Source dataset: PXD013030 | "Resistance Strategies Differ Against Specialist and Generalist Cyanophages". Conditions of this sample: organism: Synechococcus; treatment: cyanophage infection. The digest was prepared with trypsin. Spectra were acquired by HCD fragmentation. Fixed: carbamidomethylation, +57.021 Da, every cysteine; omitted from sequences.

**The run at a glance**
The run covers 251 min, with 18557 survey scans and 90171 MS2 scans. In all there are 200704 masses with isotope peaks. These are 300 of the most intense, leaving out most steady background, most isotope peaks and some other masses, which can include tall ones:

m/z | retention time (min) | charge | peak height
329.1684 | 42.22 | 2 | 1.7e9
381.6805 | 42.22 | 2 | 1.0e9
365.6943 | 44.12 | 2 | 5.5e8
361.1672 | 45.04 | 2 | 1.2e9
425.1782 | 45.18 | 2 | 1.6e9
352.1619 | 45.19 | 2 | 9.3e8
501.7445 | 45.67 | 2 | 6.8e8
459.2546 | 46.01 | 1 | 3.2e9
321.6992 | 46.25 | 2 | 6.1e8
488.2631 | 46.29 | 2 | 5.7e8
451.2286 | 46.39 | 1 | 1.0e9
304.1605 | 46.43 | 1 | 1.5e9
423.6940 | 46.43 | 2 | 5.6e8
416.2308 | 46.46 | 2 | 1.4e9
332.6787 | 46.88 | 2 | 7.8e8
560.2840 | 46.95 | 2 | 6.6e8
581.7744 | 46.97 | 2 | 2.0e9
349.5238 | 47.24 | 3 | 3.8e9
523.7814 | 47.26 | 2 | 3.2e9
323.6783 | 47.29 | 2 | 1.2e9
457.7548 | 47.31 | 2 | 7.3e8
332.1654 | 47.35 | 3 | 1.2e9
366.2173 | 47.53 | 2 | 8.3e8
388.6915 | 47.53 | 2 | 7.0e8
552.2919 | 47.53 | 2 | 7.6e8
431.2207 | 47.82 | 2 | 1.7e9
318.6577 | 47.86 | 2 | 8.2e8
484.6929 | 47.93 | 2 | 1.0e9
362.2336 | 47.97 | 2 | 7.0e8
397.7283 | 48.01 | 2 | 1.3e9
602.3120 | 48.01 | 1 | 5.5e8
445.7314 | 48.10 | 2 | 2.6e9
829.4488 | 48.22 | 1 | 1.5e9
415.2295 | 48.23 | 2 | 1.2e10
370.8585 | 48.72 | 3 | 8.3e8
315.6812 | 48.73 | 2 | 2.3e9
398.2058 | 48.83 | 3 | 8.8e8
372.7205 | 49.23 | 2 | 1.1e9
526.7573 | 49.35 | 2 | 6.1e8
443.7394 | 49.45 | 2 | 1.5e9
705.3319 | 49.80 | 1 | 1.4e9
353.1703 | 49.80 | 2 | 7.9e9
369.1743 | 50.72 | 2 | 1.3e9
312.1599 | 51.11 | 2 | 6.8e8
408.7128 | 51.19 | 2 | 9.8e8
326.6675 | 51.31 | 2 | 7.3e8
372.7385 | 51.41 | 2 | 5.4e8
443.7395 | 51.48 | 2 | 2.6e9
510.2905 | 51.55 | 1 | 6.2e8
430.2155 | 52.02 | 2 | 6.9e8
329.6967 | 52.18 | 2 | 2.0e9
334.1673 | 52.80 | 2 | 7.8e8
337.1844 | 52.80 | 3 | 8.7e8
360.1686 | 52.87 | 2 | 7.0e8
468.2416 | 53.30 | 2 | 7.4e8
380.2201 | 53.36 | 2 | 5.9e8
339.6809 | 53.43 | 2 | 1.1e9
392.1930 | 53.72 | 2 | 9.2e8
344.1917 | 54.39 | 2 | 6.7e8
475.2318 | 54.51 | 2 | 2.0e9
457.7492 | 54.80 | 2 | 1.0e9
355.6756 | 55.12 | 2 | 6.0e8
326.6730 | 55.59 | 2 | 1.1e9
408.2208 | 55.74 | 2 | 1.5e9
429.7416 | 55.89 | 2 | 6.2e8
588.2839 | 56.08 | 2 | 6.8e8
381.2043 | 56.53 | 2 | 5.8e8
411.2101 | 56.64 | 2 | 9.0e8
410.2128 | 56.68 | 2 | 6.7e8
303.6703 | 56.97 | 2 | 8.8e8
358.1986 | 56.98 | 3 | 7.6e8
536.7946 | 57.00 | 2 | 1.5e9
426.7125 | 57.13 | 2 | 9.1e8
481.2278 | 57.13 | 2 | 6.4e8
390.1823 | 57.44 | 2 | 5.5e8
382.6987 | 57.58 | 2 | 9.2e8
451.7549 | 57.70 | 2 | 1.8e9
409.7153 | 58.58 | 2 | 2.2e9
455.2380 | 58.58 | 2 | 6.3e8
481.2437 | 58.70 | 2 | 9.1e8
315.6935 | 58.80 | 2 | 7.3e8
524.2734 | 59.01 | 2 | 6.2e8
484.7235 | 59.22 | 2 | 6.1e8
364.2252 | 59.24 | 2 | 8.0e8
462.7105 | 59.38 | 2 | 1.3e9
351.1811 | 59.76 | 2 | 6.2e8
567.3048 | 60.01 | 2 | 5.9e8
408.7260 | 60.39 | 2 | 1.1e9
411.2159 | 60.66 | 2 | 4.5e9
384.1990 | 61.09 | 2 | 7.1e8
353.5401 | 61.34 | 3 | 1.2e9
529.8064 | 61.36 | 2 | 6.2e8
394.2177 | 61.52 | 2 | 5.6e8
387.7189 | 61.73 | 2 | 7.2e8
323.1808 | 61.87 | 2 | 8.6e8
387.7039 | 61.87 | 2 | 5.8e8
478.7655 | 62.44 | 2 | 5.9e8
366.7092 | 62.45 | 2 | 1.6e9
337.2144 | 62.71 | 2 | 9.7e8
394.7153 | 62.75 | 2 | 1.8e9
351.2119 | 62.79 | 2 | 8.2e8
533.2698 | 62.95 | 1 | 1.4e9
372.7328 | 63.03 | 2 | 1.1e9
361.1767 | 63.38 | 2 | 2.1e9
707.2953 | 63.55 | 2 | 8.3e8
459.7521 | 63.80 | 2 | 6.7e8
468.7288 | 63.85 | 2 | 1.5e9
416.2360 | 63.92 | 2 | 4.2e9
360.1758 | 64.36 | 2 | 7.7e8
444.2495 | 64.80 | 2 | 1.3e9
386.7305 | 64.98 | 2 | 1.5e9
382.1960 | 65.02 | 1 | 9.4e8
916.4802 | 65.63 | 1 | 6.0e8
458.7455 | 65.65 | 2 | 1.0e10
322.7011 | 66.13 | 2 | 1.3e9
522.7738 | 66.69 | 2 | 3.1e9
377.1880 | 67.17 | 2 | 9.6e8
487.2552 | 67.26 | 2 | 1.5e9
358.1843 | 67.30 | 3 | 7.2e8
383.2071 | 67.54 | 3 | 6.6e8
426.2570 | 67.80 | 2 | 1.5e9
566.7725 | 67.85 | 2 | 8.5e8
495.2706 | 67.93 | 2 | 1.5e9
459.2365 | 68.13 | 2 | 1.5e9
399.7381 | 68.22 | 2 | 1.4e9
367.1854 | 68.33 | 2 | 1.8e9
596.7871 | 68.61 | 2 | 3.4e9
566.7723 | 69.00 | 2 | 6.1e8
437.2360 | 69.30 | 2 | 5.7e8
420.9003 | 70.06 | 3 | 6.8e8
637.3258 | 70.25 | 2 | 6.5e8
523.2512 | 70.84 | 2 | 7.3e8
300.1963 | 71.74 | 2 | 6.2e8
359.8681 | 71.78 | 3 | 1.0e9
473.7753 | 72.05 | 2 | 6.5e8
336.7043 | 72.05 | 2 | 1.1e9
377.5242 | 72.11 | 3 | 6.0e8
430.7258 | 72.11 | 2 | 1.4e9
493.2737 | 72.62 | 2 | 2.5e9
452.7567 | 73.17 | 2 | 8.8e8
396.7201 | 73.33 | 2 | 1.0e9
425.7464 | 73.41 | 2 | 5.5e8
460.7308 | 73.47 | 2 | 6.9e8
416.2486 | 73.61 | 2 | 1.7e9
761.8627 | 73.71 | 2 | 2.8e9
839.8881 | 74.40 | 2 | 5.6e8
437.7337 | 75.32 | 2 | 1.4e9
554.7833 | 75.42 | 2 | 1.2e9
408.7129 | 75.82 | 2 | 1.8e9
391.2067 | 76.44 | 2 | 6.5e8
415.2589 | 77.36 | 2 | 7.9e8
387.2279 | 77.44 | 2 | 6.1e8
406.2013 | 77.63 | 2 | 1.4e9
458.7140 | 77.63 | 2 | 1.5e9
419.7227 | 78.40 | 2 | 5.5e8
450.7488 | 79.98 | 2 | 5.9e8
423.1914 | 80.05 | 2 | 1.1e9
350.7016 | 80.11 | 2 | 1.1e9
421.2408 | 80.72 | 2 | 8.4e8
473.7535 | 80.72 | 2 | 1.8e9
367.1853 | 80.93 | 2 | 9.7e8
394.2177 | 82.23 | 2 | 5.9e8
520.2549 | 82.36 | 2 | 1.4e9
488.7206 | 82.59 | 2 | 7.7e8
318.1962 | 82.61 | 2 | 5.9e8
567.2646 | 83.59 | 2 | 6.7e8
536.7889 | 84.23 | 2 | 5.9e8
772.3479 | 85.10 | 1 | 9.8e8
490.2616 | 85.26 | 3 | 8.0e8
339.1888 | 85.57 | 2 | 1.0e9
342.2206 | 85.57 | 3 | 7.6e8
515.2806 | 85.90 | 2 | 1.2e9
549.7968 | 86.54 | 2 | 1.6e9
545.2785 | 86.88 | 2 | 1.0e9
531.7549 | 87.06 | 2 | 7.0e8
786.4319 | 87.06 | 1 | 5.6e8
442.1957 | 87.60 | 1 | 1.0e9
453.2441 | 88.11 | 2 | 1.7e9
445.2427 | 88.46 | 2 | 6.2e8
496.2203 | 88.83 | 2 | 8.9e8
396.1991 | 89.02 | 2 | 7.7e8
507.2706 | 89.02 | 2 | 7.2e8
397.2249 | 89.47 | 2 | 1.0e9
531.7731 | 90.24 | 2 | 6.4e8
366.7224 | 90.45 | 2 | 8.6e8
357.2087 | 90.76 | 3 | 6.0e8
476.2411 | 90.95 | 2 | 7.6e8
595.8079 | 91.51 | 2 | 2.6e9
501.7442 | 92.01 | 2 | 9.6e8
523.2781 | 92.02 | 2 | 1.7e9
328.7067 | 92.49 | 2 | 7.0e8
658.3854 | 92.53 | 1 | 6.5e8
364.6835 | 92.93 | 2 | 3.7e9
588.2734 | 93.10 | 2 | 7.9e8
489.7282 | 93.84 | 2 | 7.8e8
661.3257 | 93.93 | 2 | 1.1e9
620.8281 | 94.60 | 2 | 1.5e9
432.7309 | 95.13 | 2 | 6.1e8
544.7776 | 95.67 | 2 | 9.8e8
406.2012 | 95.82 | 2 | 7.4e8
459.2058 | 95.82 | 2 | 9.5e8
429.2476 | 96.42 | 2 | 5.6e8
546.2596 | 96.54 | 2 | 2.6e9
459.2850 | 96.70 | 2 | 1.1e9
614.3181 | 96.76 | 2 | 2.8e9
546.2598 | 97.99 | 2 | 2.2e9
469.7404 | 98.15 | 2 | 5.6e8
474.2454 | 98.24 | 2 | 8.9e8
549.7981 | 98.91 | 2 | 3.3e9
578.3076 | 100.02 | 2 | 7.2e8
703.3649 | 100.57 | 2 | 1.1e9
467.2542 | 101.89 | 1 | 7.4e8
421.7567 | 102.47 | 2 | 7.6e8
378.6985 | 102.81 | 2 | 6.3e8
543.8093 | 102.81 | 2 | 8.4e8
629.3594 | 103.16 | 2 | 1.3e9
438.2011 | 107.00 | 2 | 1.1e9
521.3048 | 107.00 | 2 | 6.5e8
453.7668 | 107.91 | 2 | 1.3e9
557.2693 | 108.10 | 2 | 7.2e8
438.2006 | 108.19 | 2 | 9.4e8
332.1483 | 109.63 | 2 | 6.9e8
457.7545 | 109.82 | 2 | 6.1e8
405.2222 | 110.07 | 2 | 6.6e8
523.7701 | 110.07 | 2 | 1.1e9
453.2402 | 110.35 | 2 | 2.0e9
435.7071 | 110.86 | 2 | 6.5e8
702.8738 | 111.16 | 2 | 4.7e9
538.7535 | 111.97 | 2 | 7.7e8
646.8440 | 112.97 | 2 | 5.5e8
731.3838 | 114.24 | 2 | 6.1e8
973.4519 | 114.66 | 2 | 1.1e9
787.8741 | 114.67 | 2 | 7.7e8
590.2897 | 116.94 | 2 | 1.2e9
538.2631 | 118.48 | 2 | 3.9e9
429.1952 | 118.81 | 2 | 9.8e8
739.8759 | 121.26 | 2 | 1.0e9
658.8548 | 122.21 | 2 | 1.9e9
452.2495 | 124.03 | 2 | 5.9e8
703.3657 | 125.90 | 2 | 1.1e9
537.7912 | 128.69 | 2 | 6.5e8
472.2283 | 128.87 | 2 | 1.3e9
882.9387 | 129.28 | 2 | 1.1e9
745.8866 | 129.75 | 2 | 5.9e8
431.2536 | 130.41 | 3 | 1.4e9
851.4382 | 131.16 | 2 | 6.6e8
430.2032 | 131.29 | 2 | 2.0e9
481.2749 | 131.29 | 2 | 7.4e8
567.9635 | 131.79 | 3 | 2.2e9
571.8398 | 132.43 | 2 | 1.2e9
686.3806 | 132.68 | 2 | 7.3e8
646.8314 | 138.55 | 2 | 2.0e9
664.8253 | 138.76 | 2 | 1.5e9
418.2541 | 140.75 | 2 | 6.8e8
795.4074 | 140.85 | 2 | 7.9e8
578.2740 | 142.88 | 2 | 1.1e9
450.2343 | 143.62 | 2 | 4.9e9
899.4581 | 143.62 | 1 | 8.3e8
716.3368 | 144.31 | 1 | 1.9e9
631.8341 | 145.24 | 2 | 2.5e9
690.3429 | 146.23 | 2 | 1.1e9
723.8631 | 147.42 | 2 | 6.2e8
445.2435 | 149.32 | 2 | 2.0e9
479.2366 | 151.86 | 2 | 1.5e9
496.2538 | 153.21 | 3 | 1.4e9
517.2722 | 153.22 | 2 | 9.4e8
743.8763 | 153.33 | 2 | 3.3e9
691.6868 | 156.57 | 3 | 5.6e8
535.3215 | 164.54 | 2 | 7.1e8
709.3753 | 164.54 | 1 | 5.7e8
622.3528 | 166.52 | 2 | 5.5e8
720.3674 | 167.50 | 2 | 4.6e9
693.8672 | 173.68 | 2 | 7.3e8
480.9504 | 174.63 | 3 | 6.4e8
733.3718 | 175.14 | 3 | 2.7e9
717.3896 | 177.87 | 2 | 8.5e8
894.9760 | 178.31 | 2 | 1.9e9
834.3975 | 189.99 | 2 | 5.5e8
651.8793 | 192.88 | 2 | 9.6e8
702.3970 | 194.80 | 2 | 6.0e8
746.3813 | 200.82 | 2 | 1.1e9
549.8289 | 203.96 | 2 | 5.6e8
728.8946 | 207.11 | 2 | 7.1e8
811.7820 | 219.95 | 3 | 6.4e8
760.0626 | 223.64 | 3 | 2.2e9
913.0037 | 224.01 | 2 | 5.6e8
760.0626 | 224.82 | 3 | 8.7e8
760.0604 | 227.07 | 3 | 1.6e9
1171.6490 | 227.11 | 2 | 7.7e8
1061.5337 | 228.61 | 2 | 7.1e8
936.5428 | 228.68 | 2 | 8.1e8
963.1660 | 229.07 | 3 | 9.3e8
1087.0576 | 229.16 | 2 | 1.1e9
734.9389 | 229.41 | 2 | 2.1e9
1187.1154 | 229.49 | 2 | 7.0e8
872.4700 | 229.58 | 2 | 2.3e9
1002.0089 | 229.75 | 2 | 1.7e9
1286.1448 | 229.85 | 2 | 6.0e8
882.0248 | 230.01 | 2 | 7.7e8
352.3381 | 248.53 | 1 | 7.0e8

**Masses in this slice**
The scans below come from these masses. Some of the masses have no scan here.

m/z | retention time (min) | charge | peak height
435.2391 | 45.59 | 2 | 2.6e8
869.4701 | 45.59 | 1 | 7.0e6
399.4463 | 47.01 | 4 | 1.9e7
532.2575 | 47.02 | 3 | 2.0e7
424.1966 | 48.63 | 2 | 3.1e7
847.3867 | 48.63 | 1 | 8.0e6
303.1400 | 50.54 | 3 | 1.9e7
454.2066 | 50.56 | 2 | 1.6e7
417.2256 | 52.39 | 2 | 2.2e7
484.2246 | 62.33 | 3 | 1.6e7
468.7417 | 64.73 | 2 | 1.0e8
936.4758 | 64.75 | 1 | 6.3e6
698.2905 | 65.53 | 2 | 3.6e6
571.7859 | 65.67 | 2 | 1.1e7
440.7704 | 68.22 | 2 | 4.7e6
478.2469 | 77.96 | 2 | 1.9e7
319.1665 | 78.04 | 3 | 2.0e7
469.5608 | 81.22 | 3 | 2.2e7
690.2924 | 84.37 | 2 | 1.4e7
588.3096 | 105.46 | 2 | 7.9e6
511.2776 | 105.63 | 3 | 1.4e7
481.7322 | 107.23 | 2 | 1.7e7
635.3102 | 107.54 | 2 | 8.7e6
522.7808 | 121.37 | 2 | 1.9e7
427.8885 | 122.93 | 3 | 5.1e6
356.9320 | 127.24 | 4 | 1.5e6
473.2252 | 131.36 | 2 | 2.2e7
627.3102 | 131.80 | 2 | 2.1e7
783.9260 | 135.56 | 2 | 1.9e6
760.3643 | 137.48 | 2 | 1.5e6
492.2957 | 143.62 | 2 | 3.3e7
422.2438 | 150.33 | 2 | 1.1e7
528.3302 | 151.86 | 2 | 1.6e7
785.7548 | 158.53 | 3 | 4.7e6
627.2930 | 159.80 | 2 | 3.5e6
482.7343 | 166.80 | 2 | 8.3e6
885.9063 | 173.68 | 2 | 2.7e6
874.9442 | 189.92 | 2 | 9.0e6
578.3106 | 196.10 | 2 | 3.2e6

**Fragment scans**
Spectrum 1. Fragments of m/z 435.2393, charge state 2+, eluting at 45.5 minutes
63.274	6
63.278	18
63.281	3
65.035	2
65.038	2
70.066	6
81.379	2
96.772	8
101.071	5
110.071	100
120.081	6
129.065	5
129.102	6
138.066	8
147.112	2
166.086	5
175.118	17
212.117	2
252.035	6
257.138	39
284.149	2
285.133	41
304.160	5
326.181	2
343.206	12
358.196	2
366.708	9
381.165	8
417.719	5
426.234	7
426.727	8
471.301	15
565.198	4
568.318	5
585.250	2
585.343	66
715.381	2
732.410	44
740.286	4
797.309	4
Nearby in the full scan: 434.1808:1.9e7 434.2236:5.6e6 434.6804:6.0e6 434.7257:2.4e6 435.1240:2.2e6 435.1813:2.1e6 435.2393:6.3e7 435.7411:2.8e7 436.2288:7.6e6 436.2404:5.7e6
Likeliest peptide: HFNKPAR
How sure: very strong
Ions assigned:
70.07 immonium P
110.07 immonium H
120.08 immonium F
175.12 y1
257.14 a2
285.13 b2
326.18 y3-NH3
343.21 y3
358.20 y6-NH3++
366.71 y6++
381.17 b3-H2O
426.23 prec-H2O++
426.73 prec-NH3++
471.30 y4
568.32 y5-NH3
585.34 y5
715.38 y6-NH3
732.41 y6

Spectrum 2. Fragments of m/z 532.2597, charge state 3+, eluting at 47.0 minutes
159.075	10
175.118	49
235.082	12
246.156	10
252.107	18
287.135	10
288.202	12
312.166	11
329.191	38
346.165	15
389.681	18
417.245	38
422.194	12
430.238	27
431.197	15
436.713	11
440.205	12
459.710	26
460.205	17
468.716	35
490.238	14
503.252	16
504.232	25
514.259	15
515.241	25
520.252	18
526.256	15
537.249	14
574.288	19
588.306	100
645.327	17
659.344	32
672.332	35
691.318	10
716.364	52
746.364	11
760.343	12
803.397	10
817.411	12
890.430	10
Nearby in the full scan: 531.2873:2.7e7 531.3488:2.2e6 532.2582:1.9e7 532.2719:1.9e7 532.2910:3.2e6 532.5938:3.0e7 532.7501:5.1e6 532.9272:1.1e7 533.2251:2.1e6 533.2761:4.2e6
Likeliest peptide: NHREPGSTGAGTTPGR
How sure: very strong
Ions assigned:
159.08 internal TG
175.12 y1
235.08 b2-NH3
252.11 b2
287.14 internal TGAG
312.17 y3-NH3
329.19 y3
346.17 b6++
389.68 b7++
430.24 y4
431.20 b8-H2O++
440.21 b8++
459.71 b9-H2O++
460.21 b9-NH3++
468.72 b9++
504.23 b10++
514.26 y5-NH3
526.26 prec-H2O+++
537.25 b4
588.31 y6
659.34 y7
672.33 y14++
691.32 b6
716.36 y8
760.34 b7-H2O
817.41 y9

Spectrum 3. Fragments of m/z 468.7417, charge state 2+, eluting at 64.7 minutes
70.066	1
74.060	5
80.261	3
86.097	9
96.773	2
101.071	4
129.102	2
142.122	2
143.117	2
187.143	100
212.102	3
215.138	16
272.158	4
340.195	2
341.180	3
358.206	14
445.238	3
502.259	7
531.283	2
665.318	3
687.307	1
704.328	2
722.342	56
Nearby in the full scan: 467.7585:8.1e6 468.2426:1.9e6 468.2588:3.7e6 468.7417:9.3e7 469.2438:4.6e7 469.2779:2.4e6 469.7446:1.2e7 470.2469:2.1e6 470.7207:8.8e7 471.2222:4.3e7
Likeliest peptide: TIGYGSPNK
How sure: very strong
Ions assigned:
70.07 immonium P
74.06 a1
86.10 immonium L/I
129.10 y1-H2O
187.14 a2
212.10 internal PN
215.14 b2
272.16 b3
340.20 y3-H2O
341.18 y3-NH3
358.21 y3
445.24 y4
502.26 y5
665.32 y6
704.33 y7-H2O
722.34 y7

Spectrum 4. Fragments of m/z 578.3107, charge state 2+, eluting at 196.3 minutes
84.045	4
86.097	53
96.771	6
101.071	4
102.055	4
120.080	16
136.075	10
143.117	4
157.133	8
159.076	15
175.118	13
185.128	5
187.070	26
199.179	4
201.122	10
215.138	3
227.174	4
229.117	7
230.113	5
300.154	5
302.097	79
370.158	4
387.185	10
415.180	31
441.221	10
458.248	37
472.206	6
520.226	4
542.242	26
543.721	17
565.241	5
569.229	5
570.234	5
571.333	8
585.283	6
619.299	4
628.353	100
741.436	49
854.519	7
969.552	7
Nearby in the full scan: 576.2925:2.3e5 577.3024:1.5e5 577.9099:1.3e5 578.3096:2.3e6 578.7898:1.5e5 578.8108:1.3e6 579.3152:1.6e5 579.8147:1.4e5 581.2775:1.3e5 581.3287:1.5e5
Likeliest peptide: DADLIGIPWR
How sure: very strong
Ions assigned:
86.10 immonium L/I
159.08 a2
175.12 y1
187.07 b2
199.18 internal LI-CO
201.12 internal DL-CO
227.17 internal LI
229.12 internal DL
300.15 internal ADL
302.10 b3
387.19 a4
415.18 b4
441.22 y3-NH3
458.25 y3
571.33 y4
585.28 b6
628.35 y5
741.44 y6
854.52 y7
969.55 y8

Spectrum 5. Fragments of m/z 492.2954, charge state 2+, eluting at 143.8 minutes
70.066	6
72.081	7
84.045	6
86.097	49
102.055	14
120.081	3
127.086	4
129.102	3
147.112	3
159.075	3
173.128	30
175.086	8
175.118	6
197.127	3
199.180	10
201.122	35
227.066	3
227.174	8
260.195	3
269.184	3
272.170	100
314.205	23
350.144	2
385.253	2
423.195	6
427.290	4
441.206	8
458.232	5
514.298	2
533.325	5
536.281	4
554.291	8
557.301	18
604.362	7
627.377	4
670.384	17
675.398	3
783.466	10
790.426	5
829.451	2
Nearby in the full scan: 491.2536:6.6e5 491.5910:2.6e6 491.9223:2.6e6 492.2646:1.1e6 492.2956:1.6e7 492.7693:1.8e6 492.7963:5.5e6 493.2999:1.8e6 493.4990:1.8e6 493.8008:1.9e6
Likeliest peptide: SLLLVADPR
How sure: strong
Next best: SLLIVADPR [very weak]
Ions assigned, assuming the first:
70.07 immonium P
72.08 immonium V
86.10 immonium L/I
173.13 a2
175.12 y1
199.18 internal LL-CO
201.12 b2
227.17 internal LL
272.17 y2
314.21 b3
427.29 b4
441.21 y4-NH3
458.23 y4
557.30 y5
670.38 y6
783.47 y7

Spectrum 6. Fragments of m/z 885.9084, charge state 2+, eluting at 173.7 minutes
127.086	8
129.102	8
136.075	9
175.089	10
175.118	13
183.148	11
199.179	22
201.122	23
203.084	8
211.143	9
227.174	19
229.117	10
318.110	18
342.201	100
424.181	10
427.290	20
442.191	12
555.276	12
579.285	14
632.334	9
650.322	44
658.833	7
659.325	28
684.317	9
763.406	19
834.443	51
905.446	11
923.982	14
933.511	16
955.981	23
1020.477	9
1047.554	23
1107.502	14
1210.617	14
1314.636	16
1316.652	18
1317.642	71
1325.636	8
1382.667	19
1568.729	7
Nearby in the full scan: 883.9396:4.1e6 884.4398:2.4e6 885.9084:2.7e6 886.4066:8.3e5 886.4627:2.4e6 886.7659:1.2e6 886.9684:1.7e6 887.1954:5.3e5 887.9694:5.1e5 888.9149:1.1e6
Likeliest peptide: AMDAGDYNVAIAFQER
How sure: very strong
Ions assigned:
136.08 immonium Y
175.09 a2
175.12 y1
203.08 b2
318.11 b3
579.29 y4
650.32 y5
763.41 y6
834.44 y7
933.51 y8
1047.55 y9
1210.62 y10
1325.64 y11
1382.67 y12
1568.73 y14

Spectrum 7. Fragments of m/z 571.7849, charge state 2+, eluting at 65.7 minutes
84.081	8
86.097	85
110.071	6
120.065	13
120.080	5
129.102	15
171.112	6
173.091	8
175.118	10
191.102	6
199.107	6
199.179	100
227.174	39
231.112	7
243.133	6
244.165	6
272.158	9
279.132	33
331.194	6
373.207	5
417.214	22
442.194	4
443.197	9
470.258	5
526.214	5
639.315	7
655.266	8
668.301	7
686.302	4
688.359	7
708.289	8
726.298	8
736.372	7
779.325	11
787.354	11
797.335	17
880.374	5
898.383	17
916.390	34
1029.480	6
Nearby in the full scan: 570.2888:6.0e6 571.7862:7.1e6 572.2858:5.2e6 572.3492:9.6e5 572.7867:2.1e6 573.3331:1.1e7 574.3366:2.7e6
Likeliest peptide: IIETADHTAAT
How sure: very strong
Ions assigned:
86.10 immonium L/I
110.07 immonium H
120.07 y1
173.09 y2-H2O
191.10 y2
199.18 a2
227.17 b2
243.13 internal IE
668.30 y7-H2O
686.30 y7
787.35 y8
898.38 y9-H2O
916.39 y9
1029.48 y10

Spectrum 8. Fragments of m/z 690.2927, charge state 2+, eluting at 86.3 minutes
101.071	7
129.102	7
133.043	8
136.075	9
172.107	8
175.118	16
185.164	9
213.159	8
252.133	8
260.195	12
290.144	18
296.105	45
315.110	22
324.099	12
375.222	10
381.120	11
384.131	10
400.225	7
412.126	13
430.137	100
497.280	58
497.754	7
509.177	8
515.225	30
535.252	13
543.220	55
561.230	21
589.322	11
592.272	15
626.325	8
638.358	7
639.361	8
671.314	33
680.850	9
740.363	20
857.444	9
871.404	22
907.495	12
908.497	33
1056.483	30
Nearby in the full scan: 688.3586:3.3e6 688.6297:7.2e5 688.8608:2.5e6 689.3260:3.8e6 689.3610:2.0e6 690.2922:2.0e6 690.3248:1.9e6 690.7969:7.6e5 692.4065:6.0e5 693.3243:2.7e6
Likeliest peptide: CYGQMNEPPGAR
How sure: very strong
Ions assigned:
101.07 immonium Q
133.04 a1
136.08 immonium Y
175.12 y1
252.13 internal PPG
296.11 a2
324.10 b2
381.12 b3
400.23 y4
497.28 y5
509.18 b4
626.33 y6
740.36 y7
871.40 y8
1056.48 y10

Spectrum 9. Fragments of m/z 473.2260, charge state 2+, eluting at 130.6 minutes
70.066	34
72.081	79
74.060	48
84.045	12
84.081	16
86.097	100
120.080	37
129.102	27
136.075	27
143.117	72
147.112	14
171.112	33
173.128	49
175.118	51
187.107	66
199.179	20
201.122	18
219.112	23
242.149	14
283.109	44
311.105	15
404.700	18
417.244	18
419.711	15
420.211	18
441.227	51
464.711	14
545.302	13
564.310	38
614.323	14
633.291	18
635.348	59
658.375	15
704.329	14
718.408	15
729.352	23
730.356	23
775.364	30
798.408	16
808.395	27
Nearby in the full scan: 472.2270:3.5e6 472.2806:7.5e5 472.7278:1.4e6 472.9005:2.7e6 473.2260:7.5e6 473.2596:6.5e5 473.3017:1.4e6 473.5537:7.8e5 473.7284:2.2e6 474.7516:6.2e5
Likeliest peptide: M[Oxidation]YAFLER
How sure: very strong
Ions assigned:
84.05 immonium E-H2O
86.10 immonium L/I
120.08 immonium F
136.08 immonium Y
175.12 y1
283.11 a2
311.11 b2
417.24 y3
441.23 prec-CH4SO++
464.71 prec-NH3++
564.31 y4
635.35 y5
798.41 y6

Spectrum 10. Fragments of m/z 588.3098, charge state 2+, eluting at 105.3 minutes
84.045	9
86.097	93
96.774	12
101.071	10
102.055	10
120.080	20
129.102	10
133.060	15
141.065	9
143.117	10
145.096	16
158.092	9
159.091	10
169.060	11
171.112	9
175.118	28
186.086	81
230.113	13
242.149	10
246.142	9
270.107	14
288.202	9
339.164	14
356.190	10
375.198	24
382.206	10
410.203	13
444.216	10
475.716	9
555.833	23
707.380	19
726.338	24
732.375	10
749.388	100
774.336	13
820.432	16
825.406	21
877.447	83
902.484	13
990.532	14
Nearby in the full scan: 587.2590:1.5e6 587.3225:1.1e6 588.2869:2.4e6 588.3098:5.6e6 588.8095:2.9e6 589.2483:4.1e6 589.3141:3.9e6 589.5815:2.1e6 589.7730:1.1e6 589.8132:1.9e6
Likeliest peptide: ANIGAPQVSYR
How sure: very strong
Ions assigned:
84.05 immonium Q-NH3
86.10 immonium L/I
101.07 immonium Q
143.12 internal IG-CO
158.09 a2
169.06 b2-NH3
171.11 internal IG
175.12 y1
186.09 b2
242.15 internal IGA
339.16 b4-NH3
356.19 b4
375.20 y6++
410.20 b5-NH3
749.39 y6
820.43 y7
877.45 y8
990.53 y9

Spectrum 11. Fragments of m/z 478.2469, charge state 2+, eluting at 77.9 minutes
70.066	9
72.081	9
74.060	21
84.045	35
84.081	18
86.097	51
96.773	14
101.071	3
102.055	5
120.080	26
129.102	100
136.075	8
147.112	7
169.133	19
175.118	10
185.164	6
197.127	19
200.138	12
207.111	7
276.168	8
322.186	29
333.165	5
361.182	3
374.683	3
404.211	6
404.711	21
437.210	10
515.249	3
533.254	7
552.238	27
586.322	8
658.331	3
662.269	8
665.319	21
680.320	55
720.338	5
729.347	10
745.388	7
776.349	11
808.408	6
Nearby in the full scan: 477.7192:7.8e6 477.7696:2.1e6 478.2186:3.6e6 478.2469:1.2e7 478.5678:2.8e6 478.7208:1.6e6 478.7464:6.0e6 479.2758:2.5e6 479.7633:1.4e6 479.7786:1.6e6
Likeliest peptide: FKFEQEK
How sure: strong
Ions assigned:
84.05 immonium E-H2O
84.08 immonium K-NH3
101.07 immonium Q
102.06 immonium E
120.08 immonium F
129.10 y1-H2O
147.11 y1
276.17 b2
404.21 y3
404.71 y6++
533.25 y4
680.32 y5
808.41 y6

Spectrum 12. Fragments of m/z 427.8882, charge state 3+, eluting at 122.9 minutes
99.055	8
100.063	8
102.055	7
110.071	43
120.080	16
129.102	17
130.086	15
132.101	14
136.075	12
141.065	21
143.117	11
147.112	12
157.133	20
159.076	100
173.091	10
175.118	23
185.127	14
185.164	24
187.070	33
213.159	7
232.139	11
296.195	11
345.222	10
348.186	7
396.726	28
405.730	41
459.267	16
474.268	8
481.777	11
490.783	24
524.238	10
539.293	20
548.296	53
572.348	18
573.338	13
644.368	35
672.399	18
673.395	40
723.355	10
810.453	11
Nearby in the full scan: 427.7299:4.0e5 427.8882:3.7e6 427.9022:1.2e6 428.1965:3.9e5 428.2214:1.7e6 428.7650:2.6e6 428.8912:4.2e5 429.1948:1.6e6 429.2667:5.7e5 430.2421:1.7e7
Likeliest peptide: DADGLHTLNLGR
How sure: very strong
Ions assigned:
110.07 immonium H
159.08 a2
175.12 y1
187.07 b2
232.14 y2
345.22 y3
396.73 y7-H2O++
405.73 y7++
459.27 y4
481.78 y9-H2O++
490.78 y9++
539.29 y10-H2O++
548.30 y10++
572.35 y5
673.40 y6
810.45 y7

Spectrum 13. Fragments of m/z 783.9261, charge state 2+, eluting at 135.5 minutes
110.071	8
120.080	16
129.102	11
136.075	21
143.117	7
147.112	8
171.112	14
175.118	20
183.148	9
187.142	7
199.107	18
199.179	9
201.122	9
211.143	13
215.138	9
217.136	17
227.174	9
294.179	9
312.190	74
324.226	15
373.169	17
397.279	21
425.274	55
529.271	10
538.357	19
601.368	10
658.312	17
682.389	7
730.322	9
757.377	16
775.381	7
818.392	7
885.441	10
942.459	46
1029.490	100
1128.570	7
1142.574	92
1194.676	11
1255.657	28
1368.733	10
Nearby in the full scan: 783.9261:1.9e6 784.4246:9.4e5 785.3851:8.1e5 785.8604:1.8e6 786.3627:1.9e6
Likeliest peptide: TPLIISGQVERPQE
How sure: very strong
Ions assigned:
171.11 a2
183.15 internal PL-CO
199.11 b2
199.18 internal LI-CO
201.12 internal IS
211.14 internal PL
227.17 internal LI
294.18 b3-H2O
312.19 b3
324.23 internal PLI
373.17 y3
397.28 a4
425.27 b4
529.27 y4
538.36 b5
658.31 y5
757.38 y6
885.44 y7
942.46 y8
1029.49 y9
1142.57 y10
1194.68 b11
1255.66 y11
1368.73 y12

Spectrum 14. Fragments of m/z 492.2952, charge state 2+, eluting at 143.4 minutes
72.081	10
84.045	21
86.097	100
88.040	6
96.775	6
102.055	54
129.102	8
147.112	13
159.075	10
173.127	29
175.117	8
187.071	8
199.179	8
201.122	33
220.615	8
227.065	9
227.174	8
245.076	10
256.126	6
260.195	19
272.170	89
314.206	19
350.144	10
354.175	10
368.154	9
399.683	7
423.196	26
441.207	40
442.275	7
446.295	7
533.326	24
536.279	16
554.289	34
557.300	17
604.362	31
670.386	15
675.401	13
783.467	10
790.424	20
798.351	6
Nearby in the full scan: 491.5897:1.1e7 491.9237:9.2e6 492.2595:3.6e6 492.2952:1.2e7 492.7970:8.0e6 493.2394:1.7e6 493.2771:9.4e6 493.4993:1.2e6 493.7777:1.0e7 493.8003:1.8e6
The same precursor as scan 5 and at about the same time. Recurring here: scan 5's b2, b3, y1, y2, y5, y6 and y7.
Likeliest peptide: SLLLVADPR
How sure: strong
Next best: SLLIVADPR [very weak]
Ions assigned, assuming the first:
72.08 immonium V
86.10 immonium L/I
88.04 immonium D
159.08 internal AD-CO
173.13 a2
175.12 y1
187.07 internal AD
199.18 internal LL-CO
201.12 b2
220.62 y4-H2O++
227.17 internal LL
272.17 y2
314.21 b3
441.21 y4-NH3
557.30 y5
670.39 y6
783.47 y7

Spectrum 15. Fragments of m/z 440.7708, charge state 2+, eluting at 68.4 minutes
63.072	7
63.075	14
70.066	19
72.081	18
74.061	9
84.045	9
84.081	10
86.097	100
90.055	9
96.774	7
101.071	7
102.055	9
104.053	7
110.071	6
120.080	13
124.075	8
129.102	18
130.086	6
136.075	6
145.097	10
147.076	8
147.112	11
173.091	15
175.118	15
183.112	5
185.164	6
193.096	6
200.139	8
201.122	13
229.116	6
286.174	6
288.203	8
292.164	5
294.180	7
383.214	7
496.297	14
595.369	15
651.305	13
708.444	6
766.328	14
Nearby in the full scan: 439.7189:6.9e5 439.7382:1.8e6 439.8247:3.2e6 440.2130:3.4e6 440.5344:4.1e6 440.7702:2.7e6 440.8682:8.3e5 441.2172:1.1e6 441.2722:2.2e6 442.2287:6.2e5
Likeliest peptide: TALVIAHR
How sure: weak
Next best: TAIVIAHR [weak]
Ions assigned, assuming the first:
72.08 immonium V
74.06 a1
86.10 immonium L/I
110.07 immonium H
145.10 a2
173.09 b2
175.12 y1
286.17 b3
383.21 y3
496.30 y4
595.37 y5
708.44 y6

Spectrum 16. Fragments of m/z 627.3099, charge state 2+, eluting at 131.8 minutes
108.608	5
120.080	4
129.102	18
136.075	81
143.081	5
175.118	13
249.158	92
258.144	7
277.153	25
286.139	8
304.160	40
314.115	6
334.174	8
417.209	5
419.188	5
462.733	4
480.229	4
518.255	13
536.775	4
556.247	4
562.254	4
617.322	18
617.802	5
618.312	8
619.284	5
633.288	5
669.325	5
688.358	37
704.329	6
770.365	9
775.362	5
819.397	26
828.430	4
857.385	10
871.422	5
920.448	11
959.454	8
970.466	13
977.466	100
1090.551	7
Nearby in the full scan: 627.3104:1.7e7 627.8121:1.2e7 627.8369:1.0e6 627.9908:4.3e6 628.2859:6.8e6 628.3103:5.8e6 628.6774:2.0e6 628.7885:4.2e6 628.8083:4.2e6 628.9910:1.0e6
Likeliest peptide: YLGTMAVVDER
How sure: very strong
Ions assigned:
136.08 immonium Y
175.12 y1
249.16 a2
277.15 b2
304.16 y2
334.17 b3
417.21 b4-H2O
419.19 y3
480.23 y9-H2O++
518.26 y4
536.78 y10-H2O++
617.32 y5
619.28 b6-H2O
688.36 y6
819.40 y7
920.45 y8
959.45 y9-H2O
977.47 y9
1090.55 y10

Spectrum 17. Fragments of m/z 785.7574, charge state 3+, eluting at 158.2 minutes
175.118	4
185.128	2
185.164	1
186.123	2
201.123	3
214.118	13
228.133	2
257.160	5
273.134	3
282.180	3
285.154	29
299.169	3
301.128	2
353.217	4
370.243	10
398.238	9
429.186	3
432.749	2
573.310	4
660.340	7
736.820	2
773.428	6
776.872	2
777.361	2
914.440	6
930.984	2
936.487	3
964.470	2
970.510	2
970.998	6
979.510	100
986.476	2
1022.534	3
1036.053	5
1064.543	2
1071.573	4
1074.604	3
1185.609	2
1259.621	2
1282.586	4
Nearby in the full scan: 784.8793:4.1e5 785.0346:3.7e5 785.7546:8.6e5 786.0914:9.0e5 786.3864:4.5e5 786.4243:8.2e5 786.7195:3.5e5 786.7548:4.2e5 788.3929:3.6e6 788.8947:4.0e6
Likeliest peptide: GGVAIPGVR[Methyl]PGSATANYLSGVQNR
How sure: very weak
Ions assigned:
175.12 y1
185.13 internal AI
186.12 a3
201.12 internal LS
214.12 b3
228.13 internal VQ
257.16 a4
282.18 internal AIP
285.15 b4
370.24 a5
398.24 b5
573.31 y5
660.34 y6
773.43 y7
930.98 y18++
936.49 y8
970.51 y19-H2O++
971.00 y19-NH3++
979.51 y19++
1036.05 y20++
1071.57 y21++

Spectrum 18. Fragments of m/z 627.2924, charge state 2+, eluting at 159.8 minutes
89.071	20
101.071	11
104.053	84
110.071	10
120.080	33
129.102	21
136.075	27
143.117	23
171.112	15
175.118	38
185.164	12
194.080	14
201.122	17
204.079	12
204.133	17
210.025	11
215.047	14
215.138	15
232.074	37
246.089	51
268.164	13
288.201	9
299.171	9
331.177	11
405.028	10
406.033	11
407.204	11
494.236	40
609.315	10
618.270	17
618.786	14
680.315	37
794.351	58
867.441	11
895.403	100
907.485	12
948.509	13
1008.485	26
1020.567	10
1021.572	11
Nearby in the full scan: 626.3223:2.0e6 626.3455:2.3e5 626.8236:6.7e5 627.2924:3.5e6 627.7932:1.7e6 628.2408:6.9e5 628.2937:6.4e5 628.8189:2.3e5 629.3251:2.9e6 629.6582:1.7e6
Likeliest peptide: GGMLTNWSTMR
How sure: very strong
Ions assigned:
104.05 immonium M
175.12 y1
215.14 internal LT
246.09 b3
407.20 y3
494.24 y4
680.32 y5
794.35 y6
895.40 y7
1008.49 y8

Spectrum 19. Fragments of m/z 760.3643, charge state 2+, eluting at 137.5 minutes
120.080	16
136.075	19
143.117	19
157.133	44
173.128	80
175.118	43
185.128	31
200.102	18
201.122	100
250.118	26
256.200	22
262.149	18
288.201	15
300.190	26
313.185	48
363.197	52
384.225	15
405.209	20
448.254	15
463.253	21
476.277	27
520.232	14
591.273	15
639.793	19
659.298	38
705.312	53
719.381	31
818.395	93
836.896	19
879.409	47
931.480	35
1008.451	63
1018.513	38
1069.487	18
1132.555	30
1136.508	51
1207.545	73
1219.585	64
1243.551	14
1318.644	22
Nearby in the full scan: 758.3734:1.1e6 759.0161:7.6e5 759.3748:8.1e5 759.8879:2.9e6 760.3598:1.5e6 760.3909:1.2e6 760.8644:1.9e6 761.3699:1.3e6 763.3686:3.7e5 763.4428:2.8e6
Likeliest peptide: ALQAQECGWITSR
How sure: very strong
Ions assigned:
157.13 a2
175.12 y1
185.13 b2
200.10 internal QA
262.15 y2
313.19 b3
363.20 y3
384.23 b4
476.28 y4
659.30 y11-H2O++
719.38 y6
879.41 y7
1008.45 y8
1136.51 y9
1207.55 y10

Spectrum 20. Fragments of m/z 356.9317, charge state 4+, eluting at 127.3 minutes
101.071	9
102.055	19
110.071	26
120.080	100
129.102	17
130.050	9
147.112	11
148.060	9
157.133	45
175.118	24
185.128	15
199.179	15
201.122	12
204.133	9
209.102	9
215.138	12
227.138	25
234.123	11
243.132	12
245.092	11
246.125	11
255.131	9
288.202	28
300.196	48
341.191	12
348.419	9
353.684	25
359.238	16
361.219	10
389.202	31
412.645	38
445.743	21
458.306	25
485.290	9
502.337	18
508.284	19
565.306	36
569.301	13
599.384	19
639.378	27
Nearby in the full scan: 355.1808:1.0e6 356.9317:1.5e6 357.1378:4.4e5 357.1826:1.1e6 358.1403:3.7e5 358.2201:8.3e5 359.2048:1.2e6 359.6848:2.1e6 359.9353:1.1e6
Likeliest peptide: NFCIIAHIDHGK
How sure: very strong
Ions assigned:
110.07 immonium H
120.08 immonium F
129.10 y1-H2O
147.11 y1
204.13 y2
234.12 a2
245.09 b2-NH3
341.19 y3
353.68 y6++
389.20 y7++
445.74 y8++
569.30 y5

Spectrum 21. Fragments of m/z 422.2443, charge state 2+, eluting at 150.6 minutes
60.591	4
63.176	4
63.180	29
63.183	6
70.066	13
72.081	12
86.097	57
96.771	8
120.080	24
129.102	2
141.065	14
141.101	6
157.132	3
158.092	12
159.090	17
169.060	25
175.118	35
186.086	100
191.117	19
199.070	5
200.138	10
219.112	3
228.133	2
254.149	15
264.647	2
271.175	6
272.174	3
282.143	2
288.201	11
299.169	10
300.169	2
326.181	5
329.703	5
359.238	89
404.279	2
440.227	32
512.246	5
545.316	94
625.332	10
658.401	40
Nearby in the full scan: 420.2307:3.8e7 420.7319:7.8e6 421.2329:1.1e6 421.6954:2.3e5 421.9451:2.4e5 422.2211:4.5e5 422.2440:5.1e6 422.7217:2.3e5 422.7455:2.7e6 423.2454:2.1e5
Likeliest peptide: ANIWALR
How sure: weak
Next best: ANLWALR [weak]
Ions assigned, assuming the first:
86.10 immonium L/I
158.09 a2
159.09 immonium W
169.06 b2-NH3
175.12 y1
186.09 b2
200.14 internal NI-CO
228.13 internal NI
264.65 y4-NH3++
271.18 a3
272.17 internal IW-CO
282.14 b3-NH3
288.20 y2
299.17 b3
300.17 internal IW
329.70 y5++
359.24 y3
545.32 y4
658.40 y5

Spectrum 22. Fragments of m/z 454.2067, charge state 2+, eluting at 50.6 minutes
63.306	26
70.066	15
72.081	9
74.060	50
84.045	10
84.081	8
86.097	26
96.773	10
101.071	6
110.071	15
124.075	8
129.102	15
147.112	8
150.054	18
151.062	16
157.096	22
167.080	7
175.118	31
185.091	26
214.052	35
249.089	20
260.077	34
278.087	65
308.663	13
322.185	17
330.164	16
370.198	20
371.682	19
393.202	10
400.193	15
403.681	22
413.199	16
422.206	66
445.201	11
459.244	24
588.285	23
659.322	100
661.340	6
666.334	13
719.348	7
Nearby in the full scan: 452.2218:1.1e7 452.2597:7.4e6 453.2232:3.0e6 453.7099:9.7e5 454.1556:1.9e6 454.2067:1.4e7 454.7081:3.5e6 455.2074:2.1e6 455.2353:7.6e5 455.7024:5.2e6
Likeliest peptide: TM[Oxidation]AEHFR
How sure: very strong
Ions assigned:
74.06 a1
84.05 immonium E-H2O
110.07 immonium H
175.12 y1
185.09 b2-CH4SO
249.09 b2
322.19 y2
330.16 y5++
371.68 y6-CH4SO++
403.68 y6++
422.21 prec-CH4SO++
445.20 prec-H2O++
459.24 y3
588.29 y4
659.32 y5

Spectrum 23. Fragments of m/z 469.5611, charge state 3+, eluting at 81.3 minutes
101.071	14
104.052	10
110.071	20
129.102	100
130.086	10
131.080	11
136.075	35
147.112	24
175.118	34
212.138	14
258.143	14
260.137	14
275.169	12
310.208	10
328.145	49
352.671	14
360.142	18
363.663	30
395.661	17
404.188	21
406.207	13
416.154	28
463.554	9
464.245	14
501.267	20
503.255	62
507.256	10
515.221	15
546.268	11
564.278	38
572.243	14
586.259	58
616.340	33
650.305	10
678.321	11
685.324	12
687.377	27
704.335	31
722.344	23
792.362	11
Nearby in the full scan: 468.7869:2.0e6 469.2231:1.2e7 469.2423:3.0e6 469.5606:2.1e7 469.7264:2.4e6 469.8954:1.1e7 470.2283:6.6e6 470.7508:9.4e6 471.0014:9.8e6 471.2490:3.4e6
Likeliest peptide: YDHVAVGTGTMQK
How sure: very strong
Ions assigned:
101.07 immonium Q
104.05 immonium M
110.07 immonium H
129.10 y1-H2O
130.09 y1-NH3
136.08 immonium Y
147.11 y1
258.14 y2-NH3
275.17 y2
352.67 y7-H2O++
406.21 y3
416.15 b3
463.55 prec-H2O+++
507.26 y4
515.22 b4
546.27 y5-H2O
564.28 y5
586.26 b5
685.32 b6
704.34 y7-H2O
722.34 y7

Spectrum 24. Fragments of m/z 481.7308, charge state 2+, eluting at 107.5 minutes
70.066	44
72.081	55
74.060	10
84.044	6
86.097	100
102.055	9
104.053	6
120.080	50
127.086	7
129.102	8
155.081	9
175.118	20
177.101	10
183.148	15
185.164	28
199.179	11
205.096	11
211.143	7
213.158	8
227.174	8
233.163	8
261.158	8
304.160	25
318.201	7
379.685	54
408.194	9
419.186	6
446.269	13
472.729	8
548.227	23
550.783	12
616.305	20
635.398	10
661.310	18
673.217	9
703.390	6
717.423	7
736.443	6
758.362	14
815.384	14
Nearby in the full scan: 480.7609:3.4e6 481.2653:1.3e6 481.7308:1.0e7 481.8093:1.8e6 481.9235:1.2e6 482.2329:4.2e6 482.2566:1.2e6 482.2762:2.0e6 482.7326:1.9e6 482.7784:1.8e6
Likeliest peptide: FGPLEDER
How sure: very strong
Ions assigned:
70.07 immonium P
84.04 immonium E-H2O
86.10 immonium L/I
102.06 immonium E
120.08 immonium F
127.09 internal GP-CO
155.08 internal GP
175.12 y1
177.10 a2
183.15 internal PL-CO
205.10 b2
211.14 internal PL
304.16 y2
379.69 y6++
408.19 y7++
419.19 y3
472.73 prec-H2O++
548.23 y4
661.31 y5
758.36 y6
815.38 y7

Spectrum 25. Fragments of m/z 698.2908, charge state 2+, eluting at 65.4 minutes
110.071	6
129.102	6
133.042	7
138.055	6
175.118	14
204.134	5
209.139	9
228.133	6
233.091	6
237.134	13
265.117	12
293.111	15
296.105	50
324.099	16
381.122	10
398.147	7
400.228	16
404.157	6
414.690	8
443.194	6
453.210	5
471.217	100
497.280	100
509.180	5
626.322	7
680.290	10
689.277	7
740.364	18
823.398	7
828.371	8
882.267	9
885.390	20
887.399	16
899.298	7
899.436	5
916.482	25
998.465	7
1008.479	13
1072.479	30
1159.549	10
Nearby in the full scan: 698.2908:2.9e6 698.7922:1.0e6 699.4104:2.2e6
Compared with scan 8, the neutral mass is about 16.00 Da heavier. The peaks in common include that scan's b2, b3, b4, y1, y4, y5, y6 and y7. Shifted by that mass: that scan's y8 to 887.40, y10 to 1072.48.
Likeliest peptide: CYGQM[Oxidation]NEPPGAR
How sure: very strong
Ions assigned:
133.04 a1
175.12 y1
296.11 a2
324.10 b2
381.12 b3
400.23 y4
497.28 y5
509.18 b4
626.32 y6
689.28 prec-H2O++
740.36 y7
823.40 y8-CH4SO
882.27 b7-NH3
887.40 y8
899.30 b7
1008.48 y10-CH4SO
1072.48 y10

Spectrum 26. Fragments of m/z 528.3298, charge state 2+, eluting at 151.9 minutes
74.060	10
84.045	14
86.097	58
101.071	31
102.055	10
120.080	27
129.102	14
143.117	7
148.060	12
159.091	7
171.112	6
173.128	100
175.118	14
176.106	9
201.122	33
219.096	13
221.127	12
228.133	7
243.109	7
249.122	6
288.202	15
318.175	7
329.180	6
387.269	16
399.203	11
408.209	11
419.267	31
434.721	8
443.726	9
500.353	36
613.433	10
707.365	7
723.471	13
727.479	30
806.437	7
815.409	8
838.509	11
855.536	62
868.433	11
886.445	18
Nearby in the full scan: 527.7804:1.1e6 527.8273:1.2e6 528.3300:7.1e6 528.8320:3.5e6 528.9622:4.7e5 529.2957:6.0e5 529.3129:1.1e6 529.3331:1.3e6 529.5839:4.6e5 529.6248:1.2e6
Likeliest peptide: TVQNILVLR
How sure: very strong
Ions assigned:
74.06 a1
84.05 immonium Q-NH3
86.10 immonium L/I
101.07 immonium Q
173.13 a2
175.12 y1
201.12 b2
228.13 internal VQ
243.11 internal QN
288.20 y2
329.18 b3
387.27 y3
500.35 y4
613.43 y5
727.48 y6
838.51 y7-NH3
855.54 y7

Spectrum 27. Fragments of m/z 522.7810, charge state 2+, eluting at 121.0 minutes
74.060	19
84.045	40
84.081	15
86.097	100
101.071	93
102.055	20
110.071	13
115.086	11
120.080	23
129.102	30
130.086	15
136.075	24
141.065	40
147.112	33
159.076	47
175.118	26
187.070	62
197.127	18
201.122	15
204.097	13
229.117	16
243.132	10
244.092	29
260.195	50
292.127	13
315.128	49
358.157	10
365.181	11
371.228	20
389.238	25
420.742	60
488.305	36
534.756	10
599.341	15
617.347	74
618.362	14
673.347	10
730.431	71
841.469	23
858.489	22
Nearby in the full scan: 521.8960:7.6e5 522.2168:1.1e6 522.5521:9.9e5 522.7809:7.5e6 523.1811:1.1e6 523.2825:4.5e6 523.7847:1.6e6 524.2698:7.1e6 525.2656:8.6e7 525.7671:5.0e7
Likeliest peptide: ADQLEVELK
How sure: very strong
Ions assigned:
84.05 immonium E-H2O
84.08 immonium K-NH3
86.10 immonium L/I
101.07 immonium Q
102.06 immonium E
129.10 y1-H2O
130.09 y1-NH3
147.11 y1
159.08 a2
187.07 b2
201.12 internal EV-CO
229.12 internal EV
243.13 internal LE
244.09 internal DQ
260.20 y2
315.13 b3
358.16 internal EVE
371.23 y3-H2O
389.24 y3
420.74 y7-H2O++
488.31 y4
599.34 y5-H2O
617.35 y5
730.43 y6
841.47 y7-NH3
858.49 y7

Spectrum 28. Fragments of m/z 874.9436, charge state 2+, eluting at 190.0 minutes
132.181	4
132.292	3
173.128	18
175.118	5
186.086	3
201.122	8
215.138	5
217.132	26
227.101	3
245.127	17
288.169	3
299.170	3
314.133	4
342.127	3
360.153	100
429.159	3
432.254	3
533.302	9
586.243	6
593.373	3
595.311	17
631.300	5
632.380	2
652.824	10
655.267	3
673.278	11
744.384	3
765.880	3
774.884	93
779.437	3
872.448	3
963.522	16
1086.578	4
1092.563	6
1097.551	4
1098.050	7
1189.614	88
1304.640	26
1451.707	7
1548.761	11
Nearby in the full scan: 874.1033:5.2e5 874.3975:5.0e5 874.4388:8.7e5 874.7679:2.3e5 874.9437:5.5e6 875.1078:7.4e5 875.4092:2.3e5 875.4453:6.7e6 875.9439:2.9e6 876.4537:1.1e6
Likeliest peptide: TVPFDPESPFVTSGLR
How sure: strong
Ions assigned:
173.13 a2
175.12 y1
201.12 b2
217.13 internal PF-CO
227.10 internal PE
245.13 internal PF
314.13 internal PES
342.13 internal DPE
360.15 internal PFD
429.16 internal DPES
432.25 y4
533.30 y5
595.31 y11++
652.82 y12++
673.28 internal PFDPES
765.88 y14-H2O++
774.88 y14++
779.44 y7
963.52 y9
1092.56 y10
1189.61 y11
1304.64 y12
1451.71 y13
1548.76 y14

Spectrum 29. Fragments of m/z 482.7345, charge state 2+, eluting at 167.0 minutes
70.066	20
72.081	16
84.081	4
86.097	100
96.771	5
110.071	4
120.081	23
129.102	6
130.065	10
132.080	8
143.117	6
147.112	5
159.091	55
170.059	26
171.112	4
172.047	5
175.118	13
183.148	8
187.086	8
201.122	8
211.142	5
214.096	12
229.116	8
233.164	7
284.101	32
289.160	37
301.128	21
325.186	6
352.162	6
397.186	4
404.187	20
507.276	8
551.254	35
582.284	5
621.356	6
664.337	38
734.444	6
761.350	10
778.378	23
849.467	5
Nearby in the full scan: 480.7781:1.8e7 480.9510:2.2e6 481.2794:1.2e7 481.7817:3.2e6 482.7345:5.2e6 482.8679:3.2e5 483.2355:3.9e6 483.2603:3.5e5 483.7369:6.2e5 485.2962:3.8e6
Likeliest peptide: WNIFDGGR
How sure: very strong
Ions assigned:
86.10 immonium L/I
120.08 immonium F
159.09 immonium W
175.12 y1
284.10 b2-NH3
289.16 y3
301.13 b2
397.19 b3-NH3
404.19 y4
551.25 y5
664.34 y6
761.35 y7-NH3
778.38 y7

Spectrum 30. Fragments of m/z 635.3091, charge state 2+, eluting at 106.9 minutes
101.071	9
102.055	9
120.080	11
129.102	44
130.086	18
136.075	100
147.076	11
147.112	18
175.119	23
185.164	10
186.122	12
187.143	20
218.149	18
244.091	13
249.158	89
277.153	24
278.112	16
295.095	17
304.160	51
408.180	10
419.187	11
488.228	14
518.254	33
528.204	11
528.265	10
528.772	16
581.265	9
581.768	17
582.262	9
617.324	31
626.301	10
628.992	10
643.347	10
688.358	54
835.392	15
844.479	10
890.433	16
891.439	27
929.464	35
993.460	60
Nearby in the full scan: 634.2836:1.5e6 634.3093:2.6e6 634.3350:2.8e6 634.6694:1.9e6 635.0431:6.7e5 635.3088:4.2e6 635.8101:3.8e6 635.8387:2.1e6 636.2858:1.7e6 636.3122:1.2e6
Against scan 16, the neutral mass is about 16.00 Da heavier. Shared peaks include that scan's b2, y1, y2, y3, y4, y5 and y6. Moved by the same mass: scan 16's y7 to 835.39, y9 to 993.46.
Likeliest peptide: YLGTM[Oxidation]AVVDER
How sure: very strong
Ions assigned:
102.06 immonium E
136.08 immonium Y
175.12 y1
249.16 a2
277.15 b2
304.16 y2
419.19 y3
488.23 y9-H2O++
518.25 y4
617.32 y5
626.30 prec-H2O++
688.36 y6
835.39 y7
929.46 y9-CH4SO
993.46 y9

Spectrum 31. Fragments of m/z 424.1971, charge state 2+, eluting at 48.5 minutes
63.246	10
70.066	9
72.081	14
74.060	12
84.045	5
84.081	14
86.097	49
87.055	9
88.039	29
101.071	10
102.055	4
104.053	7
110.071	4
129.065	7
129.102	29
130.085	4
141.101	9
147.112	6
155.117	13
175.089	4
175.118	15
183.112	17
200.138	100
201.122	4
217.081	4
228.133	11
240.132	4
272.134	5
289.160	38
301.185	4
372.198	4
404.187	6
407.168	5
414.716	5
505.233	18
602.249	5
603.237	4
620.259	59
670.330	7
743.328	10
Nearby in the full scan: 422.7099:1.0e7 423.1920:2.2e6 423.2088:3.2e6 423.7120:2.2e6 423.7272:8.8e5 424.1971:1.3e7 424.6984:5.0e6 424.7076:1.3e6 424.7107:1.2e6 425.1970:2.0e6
Likeliest peptide: NIDTDNR
How sure: very strong
Ions assigned:
74.06 immonium T
86.10 immonium L/I
87.06 a1
88.04 immonium D
175.12 y1
200.14 a2
217.08 internal DT
228.13 b2
272.13 y2-NH3
289.16 y2
404.19 y3
505.23 y4
602.25 y5-H2O
603.24 y5-NH3
620.26 y5

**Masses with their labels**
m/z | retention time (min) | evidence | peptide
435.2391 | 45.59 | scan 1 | HFNKPAR
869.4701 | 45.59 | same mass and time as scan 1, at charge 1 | HFNKPAR
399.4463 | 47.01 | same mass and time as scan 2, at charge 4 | NHREPGSTGAGTTPGR
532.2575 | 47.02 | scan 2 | NHREPGSTGAGTTPGR
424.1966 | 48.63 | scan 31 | NIDTDNR
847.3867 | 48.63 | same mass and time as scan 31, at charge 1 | NIDTDNR
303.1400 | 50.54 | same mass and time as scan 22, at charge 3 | TM[Oxidation]AEHFR
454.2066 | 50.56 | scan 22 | TM[Oxidation]AEHFR
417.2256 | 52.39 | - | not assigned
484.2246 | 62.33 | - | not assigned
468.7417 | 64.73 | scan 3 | TIGYGSPNK
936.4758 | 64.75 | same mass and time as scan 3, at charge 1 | TIGYGSPNK
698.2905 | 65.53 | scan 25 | CYGQM[Oxidation]NEPPGAR
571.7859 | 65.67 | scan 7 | IIETADHTAAT
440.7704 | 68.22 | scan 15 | TALVIAHR (I or L uncertain)
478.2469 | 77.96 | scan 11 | FKFEQEK
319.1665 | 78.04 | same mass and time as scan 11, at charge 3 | FKFEQEK
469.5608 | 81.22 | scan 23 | YDHVAVGTGTMQK
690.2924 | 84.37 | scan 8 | CYGQMNEPPGAR
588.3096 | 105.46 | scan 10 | ANIGAPQVSYR
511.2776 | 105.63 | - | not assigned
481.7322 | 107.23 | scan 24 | FGPLEDER
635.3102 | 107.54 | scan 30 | YLGTM[Oxidation]AVVDER
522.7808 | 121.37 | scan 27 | ADQLEVELK
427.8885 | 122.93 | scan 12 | DADGLHTLNLGR
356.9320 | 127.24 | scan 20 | NFCIIAHIDHGK
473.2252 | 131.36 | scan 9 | M[Oxidation]YAFLER
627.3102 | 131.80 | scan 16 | YLGTMAVVDER
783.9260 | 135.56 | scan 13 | TPLIISGQVERPQE
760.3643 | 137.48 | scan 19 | ALQAQECGWITSR
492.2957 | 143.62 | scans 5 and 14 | SLLLVADPR
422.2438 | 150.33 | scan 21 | ANIWALR (I or L uncertain)
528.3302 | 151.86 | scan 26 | TVQNILVLR
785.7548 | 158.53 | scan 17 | GGVAIPGVR[Methyl]PGSATANYLSGVQNR (only a guess)
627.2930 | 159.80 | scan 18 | GGMLTNWSTMR
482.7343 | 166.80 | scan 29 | WNIFDGGR
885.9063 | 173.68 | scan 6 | AMDAGDYNVAIAFQER
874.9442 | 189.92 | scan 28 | TVPFDPESPFVTSGLR
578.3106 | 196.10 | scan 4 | DADLIGIPWR